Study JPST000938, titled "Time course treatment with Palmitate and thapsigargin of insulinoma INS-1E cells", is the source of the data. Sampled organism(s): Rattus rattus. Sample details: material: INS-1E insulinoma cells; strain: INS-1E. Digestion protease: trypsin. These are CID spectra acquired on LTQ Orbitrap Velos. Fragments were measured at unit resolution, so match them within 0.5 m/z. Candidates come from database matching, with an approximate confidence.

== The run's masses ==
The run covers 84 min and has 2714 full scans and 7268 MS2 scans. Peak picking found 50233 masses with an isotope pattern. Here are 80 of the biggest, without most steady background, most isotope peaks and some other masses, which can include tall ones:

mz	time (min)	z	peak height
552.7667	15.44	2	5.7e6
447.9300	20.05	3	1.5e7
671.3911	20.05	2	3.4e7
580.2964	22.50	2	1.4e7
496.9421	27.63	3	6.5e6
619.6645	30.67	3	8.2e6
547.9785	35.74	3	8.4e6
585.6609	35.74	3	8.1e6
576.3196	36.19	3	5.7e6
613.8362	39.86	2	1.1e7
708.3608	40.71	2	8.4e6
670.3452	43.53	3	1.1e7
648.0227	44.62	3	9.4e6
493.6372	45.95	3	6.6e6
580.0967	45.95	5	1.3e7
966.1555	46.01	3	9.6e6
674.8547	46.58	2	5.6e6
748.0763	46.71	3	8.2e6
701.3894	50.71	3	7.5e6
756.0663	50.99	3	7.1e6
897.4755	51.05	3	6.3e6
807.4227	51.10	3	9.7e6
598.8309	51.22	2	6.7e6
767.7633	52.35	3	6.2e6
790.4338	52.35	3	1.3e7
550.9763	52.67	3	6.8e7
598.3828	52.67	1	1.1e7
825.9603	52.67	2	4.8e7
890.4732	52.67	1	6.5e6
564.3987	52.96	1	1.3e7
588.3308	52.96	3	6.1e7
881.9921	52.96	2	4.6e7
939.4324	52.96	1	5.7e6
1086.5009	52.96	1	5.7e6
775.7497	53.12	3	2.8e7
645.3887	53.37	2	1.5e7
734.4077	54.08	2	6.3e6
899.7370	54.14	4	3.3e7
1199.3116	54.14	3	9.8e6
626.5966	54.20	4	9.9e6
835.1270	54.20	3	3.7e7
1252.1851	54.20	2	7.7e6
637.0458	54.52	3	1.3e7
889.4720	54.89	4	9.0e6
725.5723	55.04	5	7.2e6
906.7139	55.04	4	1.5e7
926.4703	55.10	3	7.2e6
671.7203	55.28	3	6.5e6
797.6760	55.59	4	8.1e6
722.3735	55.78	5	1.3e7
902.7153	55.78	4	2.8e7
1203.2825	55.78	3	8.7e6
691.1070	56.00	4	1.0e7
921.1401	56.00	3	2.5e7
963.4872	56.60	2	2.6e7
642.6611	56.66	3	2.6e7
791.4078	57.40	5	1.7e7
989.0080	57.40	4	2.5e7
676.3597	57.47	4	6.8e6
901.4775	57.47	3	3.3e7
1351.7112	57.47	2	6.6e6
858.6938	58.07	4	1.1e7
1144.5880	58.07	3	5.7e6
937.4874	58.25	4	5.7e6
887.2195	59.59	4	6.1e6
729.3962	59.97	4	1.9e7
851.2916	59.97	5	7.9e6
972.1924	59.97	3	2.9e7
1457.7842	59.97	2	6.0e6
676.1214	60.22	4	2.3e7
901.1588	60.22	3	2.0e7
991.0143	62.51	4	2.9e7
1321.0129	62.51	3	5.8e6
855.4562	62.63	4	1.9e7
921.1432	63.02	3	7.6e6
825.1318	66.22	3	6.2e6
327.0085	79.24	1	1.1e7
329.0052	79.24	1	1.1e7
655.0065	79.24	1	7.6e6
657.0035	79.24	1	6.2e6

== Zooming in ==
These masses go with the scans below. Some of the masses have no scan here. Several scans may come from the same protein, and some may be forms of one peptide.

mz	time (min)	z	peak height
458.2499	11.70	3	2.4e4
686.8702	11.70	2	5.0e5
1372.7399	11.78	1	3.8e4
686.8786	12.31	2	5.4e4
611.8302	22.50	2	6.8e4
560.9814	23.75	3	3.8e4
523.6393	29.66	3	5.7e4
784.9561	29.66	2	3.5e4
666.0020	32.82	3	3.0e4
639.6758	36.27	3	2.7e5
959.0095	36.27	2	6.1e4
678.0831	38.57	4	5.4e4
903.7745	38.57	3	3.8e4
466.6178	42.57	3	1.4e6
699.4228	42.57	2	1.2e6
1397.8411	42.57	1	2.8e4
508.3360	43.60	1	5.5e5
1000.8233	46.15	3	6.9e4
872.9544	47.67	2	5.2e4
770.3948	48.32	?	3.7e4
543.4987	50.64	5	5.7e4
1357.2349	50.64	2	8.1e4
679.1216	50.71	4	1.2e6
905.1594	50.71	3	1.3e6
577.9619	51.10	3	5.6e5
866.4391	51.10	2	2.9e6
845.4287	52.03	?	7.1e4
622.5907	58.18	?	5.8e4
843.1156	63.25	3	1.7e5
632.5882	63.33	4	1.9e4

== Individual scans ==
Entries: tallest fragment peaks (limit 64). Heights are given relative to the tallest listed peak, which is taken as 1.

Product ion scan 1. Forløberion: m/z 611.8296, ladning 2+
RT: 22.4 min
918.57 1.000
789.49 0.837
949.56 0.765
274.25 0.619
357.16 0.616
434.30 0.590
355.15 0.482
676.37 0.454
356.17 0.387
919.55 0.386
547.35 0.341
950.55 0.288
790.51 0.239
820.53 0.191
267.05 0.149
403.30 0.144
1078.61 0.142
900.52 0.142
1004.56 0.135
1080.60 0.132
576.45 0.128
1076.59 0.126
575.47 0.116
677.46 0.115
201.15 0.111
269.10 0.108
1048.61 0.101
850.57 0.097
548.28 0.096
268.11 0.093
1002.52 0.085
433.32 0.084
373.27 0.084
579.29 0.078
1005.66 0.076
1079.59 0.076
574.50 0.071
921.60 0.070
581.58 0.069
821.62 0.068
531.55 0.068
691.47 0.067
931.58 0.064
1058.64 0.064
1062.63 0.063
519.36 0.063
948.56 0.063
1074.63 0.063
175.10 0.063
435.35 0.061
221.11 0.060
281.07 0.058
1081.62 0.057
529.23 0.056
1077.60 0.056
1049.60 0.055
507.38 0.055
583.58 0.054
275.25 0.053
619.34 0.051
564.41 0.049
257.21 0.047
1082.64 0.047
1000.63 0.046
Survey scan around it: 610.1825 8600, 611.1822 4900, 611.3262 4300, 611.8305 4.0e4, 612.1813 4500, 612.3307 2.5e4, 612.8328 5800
Interpreted peaks:
175.10: y1
257.21: y2-NH3
274.25: y2
403.30: y3
434.30: b1
435.35: b1 M+1
519.36: a2
547.35: b2
548.28: b2 M+1
576.45: a3
619.34: y5
676.37: y6
677.46: y6 M+1
691.47: b4
789.49: y7
790.51: y7 M+1
820.53: b5
821.62: b5 M+1
921.60: a6
931.58: b6-H2O
949.56: b6
950.55: b6 M+1
1048.61: b7
1049.60: b7 M+1
Likeliest peptide: (itraq8)-ELGSEEVR (confidence 99%)
Source protein: Zinc finger and BTB domain-containing protein 14 (Zbtb14, F1LMU5, Rattus norvegicus)

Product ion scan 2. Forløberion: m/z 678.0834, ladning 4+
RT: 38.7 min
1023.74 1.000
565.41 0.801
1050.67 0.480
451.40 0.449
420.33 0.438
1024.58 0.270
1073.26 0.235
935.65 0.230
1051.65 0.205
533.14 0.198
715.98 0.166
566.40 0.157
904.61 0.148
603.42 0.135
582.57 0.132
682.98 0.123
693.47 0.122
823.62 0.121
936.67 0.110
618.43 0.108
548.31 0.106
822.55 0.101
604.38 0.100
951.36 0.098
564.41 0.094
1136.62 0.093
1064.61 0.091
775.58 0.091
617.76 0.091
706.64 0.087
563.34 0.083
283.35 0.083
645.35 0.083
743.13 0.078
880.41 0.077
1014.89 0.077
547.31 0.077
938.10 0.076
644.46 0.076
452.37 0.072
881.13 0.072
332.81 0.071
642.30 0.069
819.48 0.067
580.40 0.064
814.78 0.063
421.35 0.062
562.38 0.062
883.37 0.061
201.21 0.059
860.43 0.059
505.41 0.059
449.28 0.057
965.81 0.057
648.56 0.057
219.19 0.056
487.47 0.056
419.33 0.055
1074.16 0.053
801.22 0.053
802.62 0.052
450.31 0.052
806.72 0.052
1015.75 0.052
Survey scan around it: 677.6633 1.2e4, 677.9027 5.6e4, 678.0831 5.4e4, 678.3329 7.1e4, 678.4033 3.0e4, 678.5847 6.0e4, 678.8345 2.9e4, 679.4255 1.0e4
Interpreted peaks:
283.35: y2++
332.81: y3++
419.33: b1
451.40: y1
452.37: y1 M+1
547.31: b2
548.31: y2-NH3
565.41: y2
566.40: y2 M+1
582.57: b7++
644.46: b3-H2O
645.35: b3-NH3
743.13: b10++
819.48: y5-NH3
823.62: y12++
951.36: b5
1023.74: b15++
1064.61: b6
1073.26: b16++ or y16-H2O++
Likeliest peptide: (itraq8)-NQDEC(cam)IVALHDC(cam)NGDVNK(itraq8) (confidence 99%)
Source protein: Ubiquitin-associated protein 2 (Ubap2, A0A0G2JYI7, Rattus norvegicus)

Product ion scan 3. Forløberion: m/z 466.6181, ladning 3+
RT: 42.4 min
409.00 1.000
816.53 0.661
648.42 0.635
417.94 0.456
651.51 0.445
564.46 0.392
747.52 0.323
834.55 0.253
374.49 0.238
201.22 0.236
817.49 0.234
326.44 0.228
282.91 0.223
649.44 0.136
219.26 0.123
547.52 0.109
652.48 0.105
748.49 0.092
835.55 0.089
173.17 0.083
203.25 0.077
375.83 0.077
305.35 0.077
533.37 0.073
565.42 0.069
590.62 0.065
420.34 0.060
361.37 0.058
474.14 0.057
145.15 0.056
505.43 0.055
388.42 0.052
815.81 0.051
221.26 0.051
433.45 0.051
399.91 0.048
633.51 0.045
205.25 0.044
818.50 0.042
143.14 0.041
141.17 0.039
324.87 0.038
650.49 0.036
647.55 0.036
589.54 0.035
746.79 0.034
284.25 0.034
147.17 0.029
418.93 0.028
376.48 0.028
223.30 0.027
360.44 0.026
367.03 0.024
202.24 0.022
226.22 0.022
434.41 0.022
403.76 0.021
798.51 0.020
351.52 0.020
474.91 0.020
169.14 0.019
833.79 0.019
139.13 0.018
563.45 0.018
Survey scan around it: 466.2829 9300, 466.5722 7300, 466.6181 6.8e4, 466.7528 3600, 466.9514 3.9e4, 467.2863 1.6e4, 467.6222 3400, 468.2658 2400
Interpreted peaks:
226.22: y1++
282.91: y2++
326.44: y3++
374.49: b4++
375.83: y4++
409.00: b5-H2O++
417.94: b5++
420.34: b1
505.43: a2
533.37: b2
547.52: y2-NH3
564.46: y2
565.42: y2 M+1
633.51: y3-H2O
648.42: b3
649.44: b3 M+1
651.51: y3
652.48: y3 M+1
747.52: b4
748.49: b4 M+1
816.53: b5-H2O
817.49: b5-H2O M+1
834.55: b5
835.55: b5 M+1
Likeliest peptide: (itraq8)-DLDVSIK(itraq8) (confidence 99%)
Source protein: AP-1 complex subunit gamma (Ap1g1, A0A8I5Y697, Rattus norvegicus)

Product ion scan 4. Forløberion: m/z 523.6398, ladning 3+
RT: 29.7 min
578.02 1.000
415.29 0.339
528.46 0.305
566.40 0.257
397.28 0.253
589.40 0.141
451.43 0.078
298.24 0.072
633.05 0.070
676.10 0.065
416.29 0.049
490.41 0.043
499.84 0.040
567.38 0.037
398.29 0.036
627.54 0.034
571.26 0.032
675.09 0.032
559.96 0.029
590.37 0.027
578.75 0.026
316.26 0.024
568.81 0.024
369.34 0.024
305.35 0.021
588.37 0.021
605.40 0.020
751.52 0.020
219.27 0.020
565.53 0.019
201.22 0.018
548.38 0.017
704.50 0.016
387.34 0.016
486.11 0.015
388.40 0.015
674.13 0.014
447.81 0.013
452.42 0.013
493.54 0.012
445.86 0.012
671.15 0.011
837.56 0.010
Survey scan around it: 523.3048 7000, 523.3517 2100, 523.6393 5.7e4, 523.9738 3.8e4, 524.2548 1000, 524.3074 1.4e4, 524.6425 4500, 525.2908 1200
Interpreted peaks:
298.24: b3-H2O
316.26: b3
397.28: b4-H2O
398.29: b4-H2O M+1
415.29: b4
416.29: b4 M+1
451.43: y1
452.42: y1 M+1
528.46: y4++
559.96: b8++
566.40: y2
567.38: y2 M+1
571.26: b6
578.02: y5++
627.54: y6++
Likeliest peptide: (ac)-ADSVVGK(itraq8)DK(itraq8) (confidence 99%)
Source protein: Chromatin accessibility complex subunit 1 (Chrac1, A0ABK0LIV5, Rattus norvegicus)

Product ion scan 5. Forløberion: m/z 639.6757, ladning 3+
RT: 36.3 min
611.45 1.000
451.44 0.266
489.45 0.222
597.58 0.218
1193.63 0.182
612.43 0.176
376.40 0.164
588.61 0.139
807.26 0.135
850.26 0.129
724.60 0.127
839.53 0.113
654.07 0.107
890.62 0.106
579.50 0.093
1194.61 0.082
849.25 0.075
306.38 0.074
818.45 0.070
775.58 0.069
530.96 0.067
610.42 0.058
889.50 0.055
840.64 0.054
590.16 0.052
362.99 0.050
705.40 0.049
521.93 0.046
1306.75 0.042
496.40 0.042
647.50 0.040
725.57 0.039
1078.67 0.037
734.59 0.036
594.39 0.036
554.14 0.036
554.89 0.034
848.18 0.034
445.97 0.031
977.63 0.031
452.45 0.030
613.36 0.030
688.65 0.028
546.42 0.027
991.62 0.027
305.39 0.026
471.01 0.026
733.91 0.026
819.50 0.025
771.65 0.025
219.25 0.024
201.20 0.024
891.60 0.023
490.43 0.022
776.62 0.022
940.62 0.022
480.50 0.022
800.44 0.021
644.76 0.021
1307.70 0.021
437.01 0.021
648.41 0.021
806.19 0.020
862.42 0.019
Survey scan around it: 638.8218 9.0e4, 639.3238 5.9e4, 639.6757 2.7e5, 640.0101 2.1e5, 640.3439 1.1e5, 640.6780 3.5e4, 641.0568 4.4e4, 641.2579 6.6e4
Interpreted peaks:
306.38: y2++
376.40: b1
445.97: b6++
451.44: y1
452.45: y1 M+1
471.01: y5++
489.45: b2
490.43: b2 M+1
530.96: b8-H2O++
546.42: b3
588.61: b9-H2O++
594.39: y2-NH3
597.58: b9++
611.45: y2
612.43: y2 M+1
647.50: b4
648.41: b4 M+1
654.07: b10++
724.60: y3
725.57: y3 M+1
771.65: y11++
775.58: b5
776.62: b5 M+1
839.53: y4
840.64: y4 M+1
890.62: b6
891.60: b6 M+1
940.62: y5
977.63: b7
1078.67: b8
1193.63: b9
1194.61: b9 M+1
1306.75: b10
1307.70: b10 M+1
Likeliest peptide: (itraq8)-ALGTQDSTDIC(cam)K(itraq8) (confidence 99%)
Source protein: Sorting nexin (Snx6, F7FPM8, Rattus norvegicus)

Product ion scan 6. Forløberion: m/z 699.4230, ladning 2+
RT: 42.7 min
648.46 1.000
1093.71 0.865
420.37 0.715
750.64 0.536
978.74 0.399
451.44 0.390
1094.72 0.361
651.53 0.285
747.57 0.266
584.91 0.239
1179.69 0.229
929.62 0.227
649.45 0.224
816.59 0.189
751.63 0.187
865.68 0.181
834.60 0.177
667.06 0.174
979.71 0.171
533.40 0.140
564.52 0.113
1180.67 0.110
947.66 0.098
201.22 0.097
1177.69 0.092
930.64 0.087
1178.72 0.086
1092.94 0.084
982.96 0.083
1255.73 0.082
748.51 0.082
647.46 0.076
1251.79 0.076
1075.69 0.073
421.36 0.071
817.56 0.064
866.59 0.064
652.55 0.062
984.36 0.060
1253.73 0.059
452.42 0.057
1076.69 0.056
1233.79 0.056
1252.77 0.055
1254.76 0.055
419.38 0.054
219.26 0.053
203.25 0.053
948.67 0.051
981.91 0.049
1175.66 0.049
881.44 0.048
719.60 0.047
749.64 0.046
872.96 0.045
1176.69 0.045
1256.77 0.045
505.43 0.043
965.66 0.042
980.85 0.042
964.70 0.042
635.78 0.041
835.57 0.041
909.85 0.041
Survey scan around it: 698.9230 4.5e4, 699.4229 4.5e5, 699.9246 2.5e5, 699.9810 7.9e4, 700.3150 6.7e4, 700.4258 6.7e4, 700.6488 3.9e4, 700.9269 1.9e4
Same neutral mass as scan 3, at another charge and at about the same time. Recurring here: scan 3's b1, b2, b3, b4, b5, y2 and y3.
Interpreted peaks:
420.37: b1
421.36: b1 M+1
451.44: y1
452.42: y1 M+1
505.43: a2
533.40: b2
564.52: y2
648.46: b3
649.45: b3 M+1
651.53: y3
652.55: y3 M+1
719.60: a4
747.57: b4
748.51: b4 M+1
750.64: y4
751.63: y4 M+1
816.59: b5-H2O
834.60: b5
835.57: b5 M+1
865.68: y5
866.59: y5 M+1
929.62: b6-H2O
930.64: b6-H2O M+1
947.66: b6
948.67: b6 M+1
978.74: y6
979.71: y6 M+1
Likeliest peptide: (itraq8)-DLDVSIK(itraq8) (confidence 99%)
Source protein: AP-1 complex subunit gamma (Ap1g1, A0A8I5Y697, Rattus norvegicus)

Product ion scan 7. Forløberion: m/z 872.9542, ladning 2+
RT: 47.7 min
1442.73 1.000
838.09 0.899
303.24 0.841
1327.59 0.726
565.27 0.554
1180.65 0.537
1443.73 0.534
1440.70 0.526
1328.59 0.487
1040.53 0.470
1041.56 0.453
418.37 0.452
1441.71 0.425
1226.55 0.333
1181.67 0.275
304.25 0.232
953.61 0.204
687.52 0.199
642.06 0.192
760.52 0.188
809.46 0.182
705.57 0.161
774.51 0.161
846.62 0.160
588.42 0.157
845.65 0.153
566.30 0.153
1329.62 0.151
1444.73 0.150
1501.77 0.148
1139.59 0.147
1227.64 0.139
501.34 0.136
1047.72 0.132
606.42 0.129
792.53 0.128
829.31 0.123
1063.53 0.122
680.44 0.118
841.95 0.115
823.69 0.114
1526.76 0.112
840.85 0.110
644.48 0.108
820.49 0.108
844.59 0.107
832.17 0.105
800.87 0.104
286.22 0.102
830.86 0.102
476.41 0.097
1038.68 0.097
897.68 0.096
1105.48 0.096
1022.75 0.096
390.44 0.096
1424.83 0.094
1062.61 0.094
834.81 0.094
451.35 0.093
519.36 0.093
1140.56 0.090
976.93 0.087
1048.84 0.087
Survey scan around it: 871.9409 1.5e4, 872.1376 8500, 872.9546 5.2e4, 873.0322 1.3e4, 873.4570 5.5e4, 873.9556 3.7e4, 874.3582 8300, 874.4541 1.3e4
Interpreted peaks:
286.22: y2-NH3
303.24: y2
390.44: a1 or y6++
418.37: b1 or y3
501.34: b2-H2O
519.36: b2
565.27: y4
566.30: y4 M+1
588.42: b3-H2O
606.42: b3
680.44: y5
687.52: b4-H2O
705.57: b4
774.51: b5-H2O
792.53: b5
953.61: y8
1040.53: y9
1047.72: b8-H2O
1048.84: b8-H2O M+1
1139.59: y10
1140.56: y10 M+1
1180.65: b9
1181.67: b9 M+1
1226.55: y11
1227.64: y11 M+1
1327.59: y12
1328.59: y12 M+1
1424.83: b11-H2O
1442.73: b11
1443.73: b11 M+1
Likeliest peptide: (itraq8)-LTSVSSSVDFDQR (confidence 99%)
Source protein: Transmembrane protein 63B (Tmem63b, A0ABK0LLA6, Rattus norvegicus)

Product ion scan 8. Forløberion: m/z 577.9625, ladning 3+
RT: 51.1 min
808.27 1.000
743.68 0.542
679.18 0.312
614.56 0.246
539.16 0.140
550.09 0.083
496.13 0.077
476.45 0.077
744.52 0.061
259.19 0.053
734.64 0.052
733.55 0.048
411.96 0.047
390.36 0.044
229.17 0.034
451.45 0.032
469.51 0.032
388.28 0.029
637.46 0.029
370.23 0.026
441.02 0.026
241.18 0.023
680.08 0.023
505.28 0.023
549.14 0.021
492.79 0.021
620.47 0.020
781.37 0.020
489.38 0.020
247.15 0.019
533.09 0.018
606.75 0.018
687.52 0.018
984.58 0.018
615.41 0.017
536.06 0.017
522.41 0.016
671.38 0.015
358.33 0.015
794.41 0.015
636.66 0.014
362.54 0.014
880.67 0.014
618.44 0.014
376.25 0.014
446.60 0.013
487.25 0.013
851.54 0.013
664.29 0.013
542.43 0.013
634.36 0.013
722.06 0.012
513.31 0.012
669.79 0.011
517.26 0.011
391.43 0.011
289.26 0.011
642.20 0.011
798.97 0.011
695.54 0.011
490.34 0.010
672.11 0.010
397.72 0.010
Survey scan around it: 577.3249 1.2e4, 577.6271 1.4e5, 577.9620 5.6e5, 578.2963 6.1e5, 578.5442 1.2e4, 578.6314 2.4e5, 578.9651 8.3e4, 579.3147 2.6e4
Interpreted peaks:
229.17: y2-H2O
411.96: b5++
476.45: b6++
505.28: y4
550.09: b7++
614.56: b8++
679.18: b9++
743.68: b10++
781.37: y6
808.27: b11++
Likeliest peptide: (itraq8)-HAPLVEFEEEEV (confidence 99%)
Source protein: Methylcrotonoyl-CoA carboxylase subunit alpha, mitochondrial (Mccc1, Q5I0C3, Rattus norvegicus)

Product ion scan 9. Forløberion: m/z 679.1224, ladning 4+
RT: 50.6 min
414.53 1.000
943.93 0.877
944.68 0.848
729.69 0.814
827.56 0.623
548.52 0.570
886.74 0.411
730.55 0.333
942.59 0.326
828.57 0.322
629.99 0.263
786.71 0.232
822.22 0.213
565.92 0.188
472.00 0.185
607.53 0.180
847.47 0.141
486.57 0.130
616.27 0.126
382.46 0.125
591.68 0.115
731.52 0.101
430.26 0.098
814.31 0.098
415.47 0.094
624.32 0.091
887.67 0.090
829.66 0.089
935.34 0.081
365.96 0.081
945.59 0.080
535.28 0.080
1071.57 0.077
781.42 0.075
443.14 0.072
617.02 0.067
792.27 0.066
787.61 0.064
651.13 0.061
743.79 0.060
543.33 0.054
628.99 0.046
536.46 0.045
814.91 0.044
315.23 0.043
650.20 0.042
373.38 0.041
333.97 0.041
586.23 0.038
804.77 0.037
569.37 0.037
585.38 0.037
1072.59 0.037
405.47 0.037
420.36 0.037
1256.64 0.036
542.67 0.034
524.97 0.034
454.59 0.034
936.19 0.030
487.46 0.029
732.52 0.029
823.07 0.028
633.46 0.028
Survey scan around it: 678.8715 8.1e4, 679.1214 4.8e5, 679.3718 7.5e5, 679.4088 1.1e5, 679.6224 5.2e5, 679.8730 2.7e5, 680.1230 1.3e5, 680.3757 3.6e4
Interpreted peaks:
365.96: y6++
373.38: y3
414.53: y7++
420.36: b1
472.00: y8++
486.57: y4
487.46: y4 M+1
535.28: b2
565.92: b4++
616.27: b5++ or y5-NH3
628.99: y11++
633.46: y5
729.69: b7++
786.71: b8++
822.22: b9++
827.56: y7
828.57: y7 M+1
886.74: b10++
935.34: b11-H2O++
942.59: y8
943.93: b11++
1071.57: y9
1072.59: y9 M+1
1256.64: y11
Likeliest peptide: (itraq8)-DDYK(itraq8)TLINAEDPPM(ox)IVVR (confidence 99%)
Source protein: IQ motif containing GTPase activating protein 1 (Iqgap1, A0A8I6AJK7, Rattus norvegicus)

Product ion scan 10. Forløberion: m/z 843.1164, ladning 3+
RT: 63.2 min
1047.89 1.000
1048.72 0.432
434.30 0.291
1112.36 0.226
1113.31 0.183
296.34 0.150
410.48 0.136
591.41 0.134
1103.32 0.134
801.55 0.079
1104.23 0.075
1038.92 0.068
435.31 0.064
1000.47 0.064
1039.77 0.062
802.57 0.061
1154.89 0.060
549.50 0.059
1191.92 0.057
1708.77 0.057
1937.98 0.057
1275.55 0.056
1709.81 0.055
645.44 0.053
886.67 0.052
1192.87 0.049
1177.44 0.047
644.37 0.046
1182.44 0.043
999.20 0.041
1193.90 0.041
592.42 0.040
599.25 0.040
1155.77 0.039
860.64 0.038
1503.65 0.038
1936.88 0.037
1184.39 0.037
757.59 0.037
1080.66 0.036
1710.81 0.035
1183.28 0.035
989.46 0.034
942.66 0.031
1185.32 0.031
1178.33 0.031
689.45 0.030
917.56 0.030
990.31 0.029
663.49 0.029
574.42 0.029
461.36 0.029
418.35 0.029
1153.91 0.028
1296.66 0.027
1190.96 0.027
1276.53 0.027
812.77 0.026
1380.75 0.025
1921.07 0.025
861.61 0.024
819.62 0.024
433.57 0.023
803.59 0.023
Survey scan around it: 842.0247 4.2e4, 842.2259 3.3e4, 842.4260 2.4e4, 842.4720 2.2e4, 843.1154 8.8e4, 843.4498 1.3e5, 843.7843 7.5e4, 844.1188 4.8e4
Interpreted peaks:
296.34: y4++
410.48: y6++
434.30: b1
435.31: b1 M+1
549.50: y8++
574.42: y4-NH3
591.41: y4
592.42: y4 M+1
644.37: b3
689.45: y5-NH3
757.59: b4
801.55: y6-H2O
819.62: y6
886.67: b5
917.56: y7-NH3
942.66: y15++
999.20: y16++
1000.47: b6
1047.89: y17++
1708.77: b12
1709.81: b12 M+1
1936.88: b14
Likeliest peptide: (itraq8)-EPLLENLTSEYDLDLFRR (confidence 99%)
Source protein: Histone acetyltransferase KAT7 (Kat7, Q810T5, Rattus norvegicus)

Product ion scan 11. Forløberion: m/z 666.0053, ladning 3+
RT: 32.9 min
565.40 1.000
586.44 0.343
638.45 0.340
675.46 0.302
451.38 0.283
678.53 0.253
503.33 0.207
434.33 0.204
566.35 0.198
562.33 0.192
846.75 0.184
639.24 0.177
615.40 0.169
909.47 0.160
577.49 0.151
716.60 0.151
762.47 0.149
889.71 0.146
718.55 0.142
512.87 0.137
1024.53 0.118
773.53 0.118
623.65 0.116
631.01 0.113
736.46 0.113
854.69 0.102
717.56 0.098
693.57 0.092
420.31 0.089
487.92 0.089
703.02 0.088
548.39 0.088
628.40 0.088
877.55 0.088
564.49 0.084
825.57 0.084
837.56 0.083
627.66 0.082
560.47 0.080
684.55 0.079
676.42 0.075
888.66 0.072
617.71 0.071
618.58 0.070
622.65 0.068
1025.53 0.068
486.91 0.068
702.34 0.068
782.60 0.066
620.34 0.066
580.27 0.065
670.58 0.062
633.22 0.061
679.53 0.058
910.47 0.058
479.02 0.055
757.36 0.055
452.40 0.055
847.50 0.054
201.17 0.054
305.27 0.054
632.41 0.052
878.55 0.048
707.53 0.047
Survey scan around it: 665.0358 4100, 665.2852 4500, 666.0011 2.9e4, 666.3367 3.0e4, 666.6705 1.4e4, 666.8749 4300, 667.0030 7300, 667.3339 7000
Interpreted peaks:
434.33: b1
451.38: y1
452.40: y1 M+1
486.91: y5++
512.87: b6++
548.39: y2-NH3
560.47: y6++
562.33: b2
565.40: y2
566.35: y2 M+1
675.46: b3
676.42: b3 M+1
678.53: y3
679.53: y3 M+1
707.53: b9-H2O++
716.60: b9++
762.47: b4
877.55: b5
878.55: b5 M+1
1024.53: b6
1025.53: b6 M+1
Likeliest peptide: (itraq8)-EQLSDM(ox)M(diox)MINK(itraq8) (confidence 40%) or (itraq8)-EQLSDM(ox)MM(diox)INK(itraq8) (confidence 40%) or (itraq8)-EQLSDMM(diox)M(ox)INK(itraq8) (confidence 10%)
Source protein: IQ motif containing GTPase activating protein 1 (Iqgap1, A0A8I6AJK7, Rattus norvegicus)

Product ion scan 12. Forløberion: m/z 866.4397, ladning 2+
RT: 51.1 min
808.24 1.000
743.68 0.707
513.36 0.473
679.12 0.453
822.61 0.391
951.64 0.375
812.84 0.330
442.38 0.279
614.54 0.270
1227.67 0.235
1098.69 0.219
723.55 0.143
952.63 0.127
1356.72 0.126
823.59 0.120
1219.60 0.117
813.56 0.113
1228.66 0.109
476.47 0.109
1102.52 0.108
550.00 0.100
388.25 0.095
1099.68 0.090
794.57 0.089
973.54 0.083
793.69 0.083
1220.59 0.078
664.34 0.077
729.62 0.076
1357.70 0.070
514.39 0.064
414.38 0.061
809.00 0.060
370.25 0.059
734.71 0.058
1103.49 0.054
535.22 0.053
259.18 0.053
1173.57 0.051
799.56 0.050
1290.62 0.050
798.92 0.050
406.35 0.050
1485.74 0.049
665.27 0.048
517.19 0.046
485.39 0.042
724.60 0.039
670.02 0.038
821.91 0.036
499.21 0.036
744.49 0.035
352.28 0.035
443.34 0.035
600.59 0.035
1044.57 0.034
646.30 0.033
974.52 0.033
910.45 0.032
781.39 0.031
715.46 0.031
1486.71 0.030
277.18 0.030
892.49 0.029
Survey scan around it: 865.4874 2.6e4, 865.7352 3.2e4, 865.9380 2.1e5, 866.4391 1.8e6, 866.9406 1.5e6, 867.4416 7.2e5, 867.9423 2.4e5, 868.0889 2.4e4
Same neutral mass as scan 8, at another charge and at about the same time. Shared peaks include that scan's b6++, b7++, b8++, b9++, b10++, b11++ and y6.
Interpreted peaks:
414.38: a1
442.38: b1
443.34: b1 M+1
476.47: b6++
485.39: a2
513.36: b2
514.39: b2 M+1
550.00: b7++
614.54: b8++
679.12: b9++
723.55: b4
724.60: b4 M+1
743.68: b10++
781.39: y6
794.57: a5
808.24: b11++
822.61: b5
823.59: b5 M+1
892.49: y7-H2O
910.45: y7
951.64: b6
952.63: b6 M+1
1098.69: b7
1099.68: b7 M+1
1219.60: y10
1220.59: y10 M+1
1227.67: b8
1228.66: b8 M+1
1290.62: y11
1356.72: b9
1357.70: b9 M+1
1485.74: b10
1486.71: b10 M+1
Likeliest peptide: (itraq8)-HAPLVEFEEEEV (confidence 99%)
Source protein: Methylcrotonoyl-CoA carboxylase subunit alpha, mitochondrial (Mccc1, Q5I0C3, Rattus norvegicus)

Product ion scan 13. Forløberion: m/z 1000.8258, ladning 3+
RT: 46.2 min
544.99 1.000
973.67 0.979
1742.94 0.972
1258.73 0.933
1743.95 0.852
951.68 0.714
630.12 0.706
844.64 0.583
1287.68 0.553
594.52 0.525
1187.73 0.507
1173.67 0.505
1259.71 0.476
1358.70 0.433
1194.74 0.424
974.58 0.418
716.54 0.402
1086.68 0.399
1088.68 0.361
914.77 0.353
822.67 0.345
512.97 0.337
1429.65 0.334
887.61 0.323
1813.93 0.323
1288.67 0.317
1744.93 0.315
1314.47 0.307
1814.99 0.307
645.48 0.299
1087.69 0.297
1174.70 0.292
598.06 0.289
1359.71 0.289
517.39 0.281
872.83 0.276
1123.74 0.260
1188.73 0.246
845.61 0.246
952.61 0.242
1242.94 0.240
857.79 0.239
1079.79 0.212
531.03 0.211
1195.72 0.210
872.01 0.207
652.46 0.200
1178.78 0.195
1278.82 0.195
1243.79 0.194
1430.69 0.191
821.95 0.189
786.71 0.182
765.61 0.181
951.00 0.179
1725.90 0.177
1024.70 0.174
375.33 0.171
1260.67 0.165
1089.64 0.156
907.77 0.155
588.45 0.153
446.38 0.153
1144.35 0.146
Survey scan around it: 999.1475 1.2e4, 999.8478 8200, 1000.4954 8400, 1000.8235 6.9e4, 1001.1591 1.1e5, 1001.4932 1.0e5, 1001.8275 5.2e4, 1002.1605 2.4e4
Interpreted peaks:
375.33: y3
446.38: y4
517.39: y5
544.99: b7++
594.52: b8++
630.12: b9++
645.48: y6
652.46: b3
716.54: y7
765.61: b4
786.71: b12++
821.95: b13++
844.64: y8
845.61: y8 M+1
857.79: b14++
872.01: y17++
907.77: y18++
914.77: b15++
951.68: b6
952.61: b6 M+1
973.67: y9
974.58: y9 M+1
1086.68: y10
1087.69: y10 M+1
1088.68: b7
1089.64: b7 M+1
1173.67: y11
1174.70: y11 M+1
1178.78: b20++
1187.73: b8
1188.73: b8 M+1
1242.94: b21++
1258.73: b9
1259.71: b9 M+1
1287.68: y12
1288.67: y12 M+1
1358.70: y13
1359.71: y13 M+1
1429.65: y14
1430.69: y14 M+1
1725.90: y17-NH3
1742.94: y17
1743.95: y17 M+1
1813.93: y18
1814.99: y18 M+1
Likeliest peptide: (itraq8)-M(ox)AEIGEHVAPSEAANSLEQAQAAAER (confidence 99%)
Source protein: Multifunctional protein CAD (Cad, A0A8I5ZMM2, Rattus norvegicus)

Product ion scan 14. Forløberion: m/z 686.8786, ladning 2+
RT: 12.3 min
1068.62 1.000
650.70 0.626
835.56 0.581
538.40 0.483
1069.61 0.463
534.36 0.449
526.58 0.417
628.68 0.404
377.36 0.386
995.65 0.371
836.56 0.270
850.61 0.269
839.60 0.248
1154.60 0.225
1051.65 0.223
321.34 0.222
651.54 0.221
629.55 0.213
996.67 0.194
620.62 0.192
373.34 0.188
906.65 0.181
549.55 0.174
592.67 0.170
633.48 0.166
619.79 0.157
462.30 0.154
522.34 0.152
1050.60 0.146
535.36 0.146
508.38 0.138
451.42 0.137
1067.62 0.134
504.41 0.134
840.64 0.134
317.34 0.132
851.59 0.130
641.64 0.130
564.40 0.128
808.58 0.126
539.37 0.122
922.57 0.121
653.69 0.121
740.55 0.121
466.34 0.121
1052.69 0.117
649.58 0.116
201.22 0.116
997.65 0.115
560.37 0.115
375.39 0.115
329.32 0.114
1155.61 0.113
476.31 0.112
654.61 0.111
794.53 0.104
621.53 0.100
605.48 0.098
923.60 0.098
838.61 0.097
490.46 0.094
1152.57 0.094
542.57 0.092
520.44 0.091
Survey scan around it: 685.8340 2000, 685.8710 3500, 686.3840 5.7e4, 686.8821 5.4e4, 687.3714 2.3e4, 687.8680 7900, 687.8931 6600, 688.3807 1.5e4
Interpreted peaks:
451.42: y1
520.44: y2-H2O
534.36: b3
535.36: b3 M+1
538.40: y2
539.37: y2 M+1
605.48: a4
633.48: b4
740.55: y4
835.56: b6
836.56: b6 M+1
839.60: y5
840.64: y5 M+1
922.57: b7
Likeliest peptide: (itraq8)-GGDVSDSK(itraq8) (confidence 90%)
Source protein: Nuclear factor NF-kappa-B p100 subunit (Nfkb2, A0A8I6G6F3, Rattus norvegicus)

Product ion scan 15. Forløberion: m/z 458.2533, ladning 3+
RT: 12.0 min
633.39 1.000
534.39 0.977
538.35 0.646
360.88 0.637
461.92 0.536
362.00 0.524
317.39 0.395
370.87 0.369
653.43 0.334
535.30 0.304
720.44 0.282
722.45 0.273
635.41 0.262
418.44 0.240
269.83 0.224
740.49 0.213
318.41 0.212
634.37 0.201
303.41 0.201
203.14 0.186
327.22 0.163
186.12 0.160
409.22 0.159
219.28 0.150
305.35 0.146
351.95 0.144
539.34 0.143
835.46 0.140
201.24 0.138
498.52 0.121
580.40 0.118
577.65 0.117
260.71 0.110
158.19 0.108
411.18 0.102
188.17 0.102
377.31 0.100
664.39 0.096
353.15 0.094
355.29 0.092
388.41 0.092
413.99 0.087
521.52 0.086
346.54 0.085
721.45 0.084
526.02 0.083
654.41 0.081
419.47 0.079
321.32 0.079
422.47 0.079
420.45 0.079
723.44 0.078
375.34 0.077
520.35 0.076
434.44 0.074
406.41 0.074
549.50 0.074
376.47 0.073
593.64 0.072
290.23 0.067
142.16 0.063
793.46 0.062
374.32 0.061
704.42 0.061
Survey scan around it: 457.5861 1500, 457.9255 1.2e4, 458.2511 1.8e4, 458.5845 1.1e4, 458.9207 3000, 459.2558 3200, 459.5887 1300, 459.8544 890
The same neutral mass as scan 14, at another charge and at about the same time. The peaks in common include that scan's b3, b4, b6, y2 and y4.
Interpreted peaks:
269.83: y2++
317.39: b4++
327.22: y3++
351.95: b5-H2O++
360.88: b5++
370.87: y4++
409.22: b6-H2O++
418.44: b6++
461.92: b7++
520.35: y2-H2O
534.39: b3
535.30: b3 M+1
538.35: y2
539.34: y2 M+1
633.39: b4
634.37: b4 M+1
635.41: y3-H2O
653.43: y3
654.41: y3 M+1
720.44: b5
721.45: b5 M+1
722.45: y4-H2O
740.49: y4
835.46: b6
Likeliest peptide: (itraq8)-GGDVSDSK(itraq8) (confidence 99%)
Source protein: Nuclear factor NF-kappa-B p100 subunit (Nfkb2, A0A8I6G6F3, Rattus norvegicus)

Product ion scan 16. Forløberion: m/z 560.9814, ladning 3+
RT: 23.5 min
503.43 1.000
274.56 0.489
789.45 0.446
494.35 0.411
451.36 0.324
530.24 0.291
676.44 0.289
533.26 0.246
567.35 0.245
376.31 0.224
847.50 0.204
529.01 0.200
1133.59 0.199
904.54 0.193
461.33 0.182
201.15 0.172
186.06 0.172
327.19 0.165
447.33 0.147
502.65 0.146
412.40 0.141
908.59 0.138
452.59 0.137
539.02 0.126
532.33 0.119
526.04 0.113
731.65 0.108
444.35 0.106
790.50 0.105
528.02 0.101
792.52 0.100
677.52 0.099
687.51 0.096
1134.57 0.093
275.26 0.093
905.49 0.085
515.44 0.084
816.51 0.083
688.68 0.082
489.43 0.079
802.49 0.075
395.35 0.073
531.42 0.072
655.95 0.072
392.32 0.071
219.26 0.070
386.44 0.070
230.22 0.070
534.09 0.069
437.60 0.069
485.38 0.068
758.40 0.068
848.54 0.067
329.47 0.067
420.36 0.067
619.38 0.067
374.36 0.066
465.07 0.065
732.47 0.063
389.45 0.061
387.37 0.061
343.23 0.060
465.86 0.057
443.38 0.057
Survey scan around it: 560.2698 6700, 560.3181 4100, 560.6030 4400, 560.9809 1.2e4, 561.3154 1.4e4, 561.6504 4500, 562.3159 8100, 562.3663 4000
Interpreted peaks:
274.56: y2++
376.31: b1
386.44: b6-H2O++
389.45: y4++
395.35: b6++
447.33: b2
451.36: y1
494.35: b8-H2O++ or y6-H2O++
503.43: b8++ or y6++
567.35: b9++
619.38: b4
676.44: y3 or b5
789.45: b6
790.50: b6 M+1
904.54: b7
905.49: b7 M+1
1133.59: b9
1134.57: b9 M+1
Likeliest peptide: (itraq8)-AADGGLDTQPK(itraq8) (confidence 99%)
Source protein: Transcription factor E2-alpha (Tcf3, P21677, Rattus norvegicus)

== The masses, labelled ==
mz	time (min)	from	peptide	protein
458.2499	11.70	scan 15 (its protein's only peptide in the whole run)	(itraq8)-GGDVSDSK(itraq8)	Nfkb2 (rests on one peptide)
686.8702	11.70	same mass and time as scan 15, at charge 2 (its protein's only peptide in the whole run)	(itraq8)-GGDVSDSK(itraq8)	Nfkb2 (rests on one peptide)
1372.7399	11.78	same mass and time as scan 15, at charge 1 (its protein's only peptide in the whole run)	(itraq8)-GGDVSDSK(itraq8)	Nfkb2 (rests on one peptide)
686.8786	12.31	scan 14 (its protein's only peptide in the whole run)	(itraq8)-GGDVSDSK(itraq8)	Nfkb2 (rests on one peptide)
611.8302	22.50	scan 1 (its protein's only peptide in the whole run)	(itraq8)-ELGSEEVR	Zbtb14 (rests on one peptide)
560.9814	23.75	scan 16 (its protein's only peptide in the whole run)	(itraq8)-AADGGLDTQPK(itraq8)	Tcf3 (rests on one peptide)
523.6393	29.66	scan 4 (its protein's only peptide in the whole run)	(ac)-ADSVVGK(itraq8)DK(itraq8)	Chrac1 (rests on one peptide)
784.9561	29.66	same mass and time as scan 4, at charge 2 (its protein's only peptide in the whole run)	(ac)-ADSVVGK(itraq8)DK(itraq8)	Chrac1 (rests on one peptide)
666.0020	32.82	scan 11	(itraq8)-EQLSDM(ox)M(diox)MINK(itraq8) (site uncertain)	Iqgap1
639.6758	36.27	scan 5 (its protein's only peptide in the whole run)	(itraq8)-ALGTQDSTDIC(cam)K(itraq8)	Snx6 (rests on one peptide)
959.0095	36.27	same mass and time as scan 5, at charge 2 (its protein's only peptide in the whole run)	(itraq8)-ALGTQDSTDIC(cam)K(itraq8)	Snx6 (rests on one peptide)
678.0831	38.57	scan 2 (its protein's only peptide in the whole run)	(itraq8)-NQDEC(cam)IVALHDC(cam)NGDVNK(itraq8)	Ubap2 (rests on one peptide)
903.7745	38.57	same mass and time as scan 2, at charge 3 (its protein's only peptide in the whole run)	(itraq8)-NQDEC(cam)IVALHDC(cam)NGDVNK(itraq8)	Ubap2 (rests on one peptide)
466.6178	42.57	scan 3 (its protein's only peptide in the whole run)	(itraq8)-DLDVSIK(itraq8)	Ap1g1 (rests on one peptide)
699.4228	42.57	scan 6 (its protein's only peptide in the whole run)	(itraq8)-DLDVSIK(itraq8)	Ap1g1 (rests on one peptide)
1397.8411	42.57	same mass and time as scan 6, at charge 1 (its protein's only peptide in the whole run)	(itraq8)-DLDVSIK(itraq8)	Ap1g1 (rests on one peptide)
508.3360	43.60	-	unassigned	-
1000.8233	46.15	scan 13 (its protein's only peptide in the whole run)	(itraq8)-M(ox)AEIGEHVAPSEAANSLEQAQAAAER	Cad (rests on one peptide)
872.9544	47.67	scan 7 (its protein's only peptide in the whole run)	(itraq8)-LTSVSSSVDFDQR	Tmem63b (rests on one peptide)
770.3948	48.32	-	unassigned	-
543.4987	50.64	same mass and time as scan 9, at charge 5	(itraq8)-DDYK(itraq8)TLINAEDPPM(ox)IVVR	Iqgap1
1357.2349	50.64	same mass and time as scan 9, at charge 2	(itraq8)-DDYK(itraq8)TLINAEDPPM(ox)IVVR	Iqgap1
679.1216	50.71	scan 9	(itraq8)-DDYK(itraq8)TLINAEDPPM(ox)IVVR	Iqgap1
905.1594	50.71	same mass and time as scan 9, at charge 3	(itraq8)-DDYK(itraq8)TLINAEDPPM(ox)IVVR	Iqgap1
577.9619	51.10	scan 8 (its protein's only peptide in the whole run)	(itraq8)-HAPLVEFEEEEV	Mccc1 (rests on one peptide)
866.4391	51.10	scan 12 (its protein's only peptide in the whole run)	(itraq8)-HAPLVEFEEEEV	Mccc1 (rests on one peptide)
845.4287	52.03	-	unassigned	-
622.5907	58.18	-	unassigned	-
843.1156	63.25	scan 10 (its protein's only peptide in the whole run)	(itraq8)-EPLLENLTSEYDLDLFRR	Kat7 (rests on one peptide)
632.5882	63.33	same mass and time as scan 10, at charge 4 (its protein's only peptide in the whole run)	(itraq8)-EPLLENLTSEYDLDLFRR	Kat7 (rests on one peptide)

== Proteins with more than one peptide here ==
- Scans 9 and 11: 2 peptides of IQ motif containing GTPase activating protein 1 (Iqgap1, A0A8I6AJK7, Rattus norvegicus). These scans cover residues 972-989 and 1062-1072 of its 1776 residues.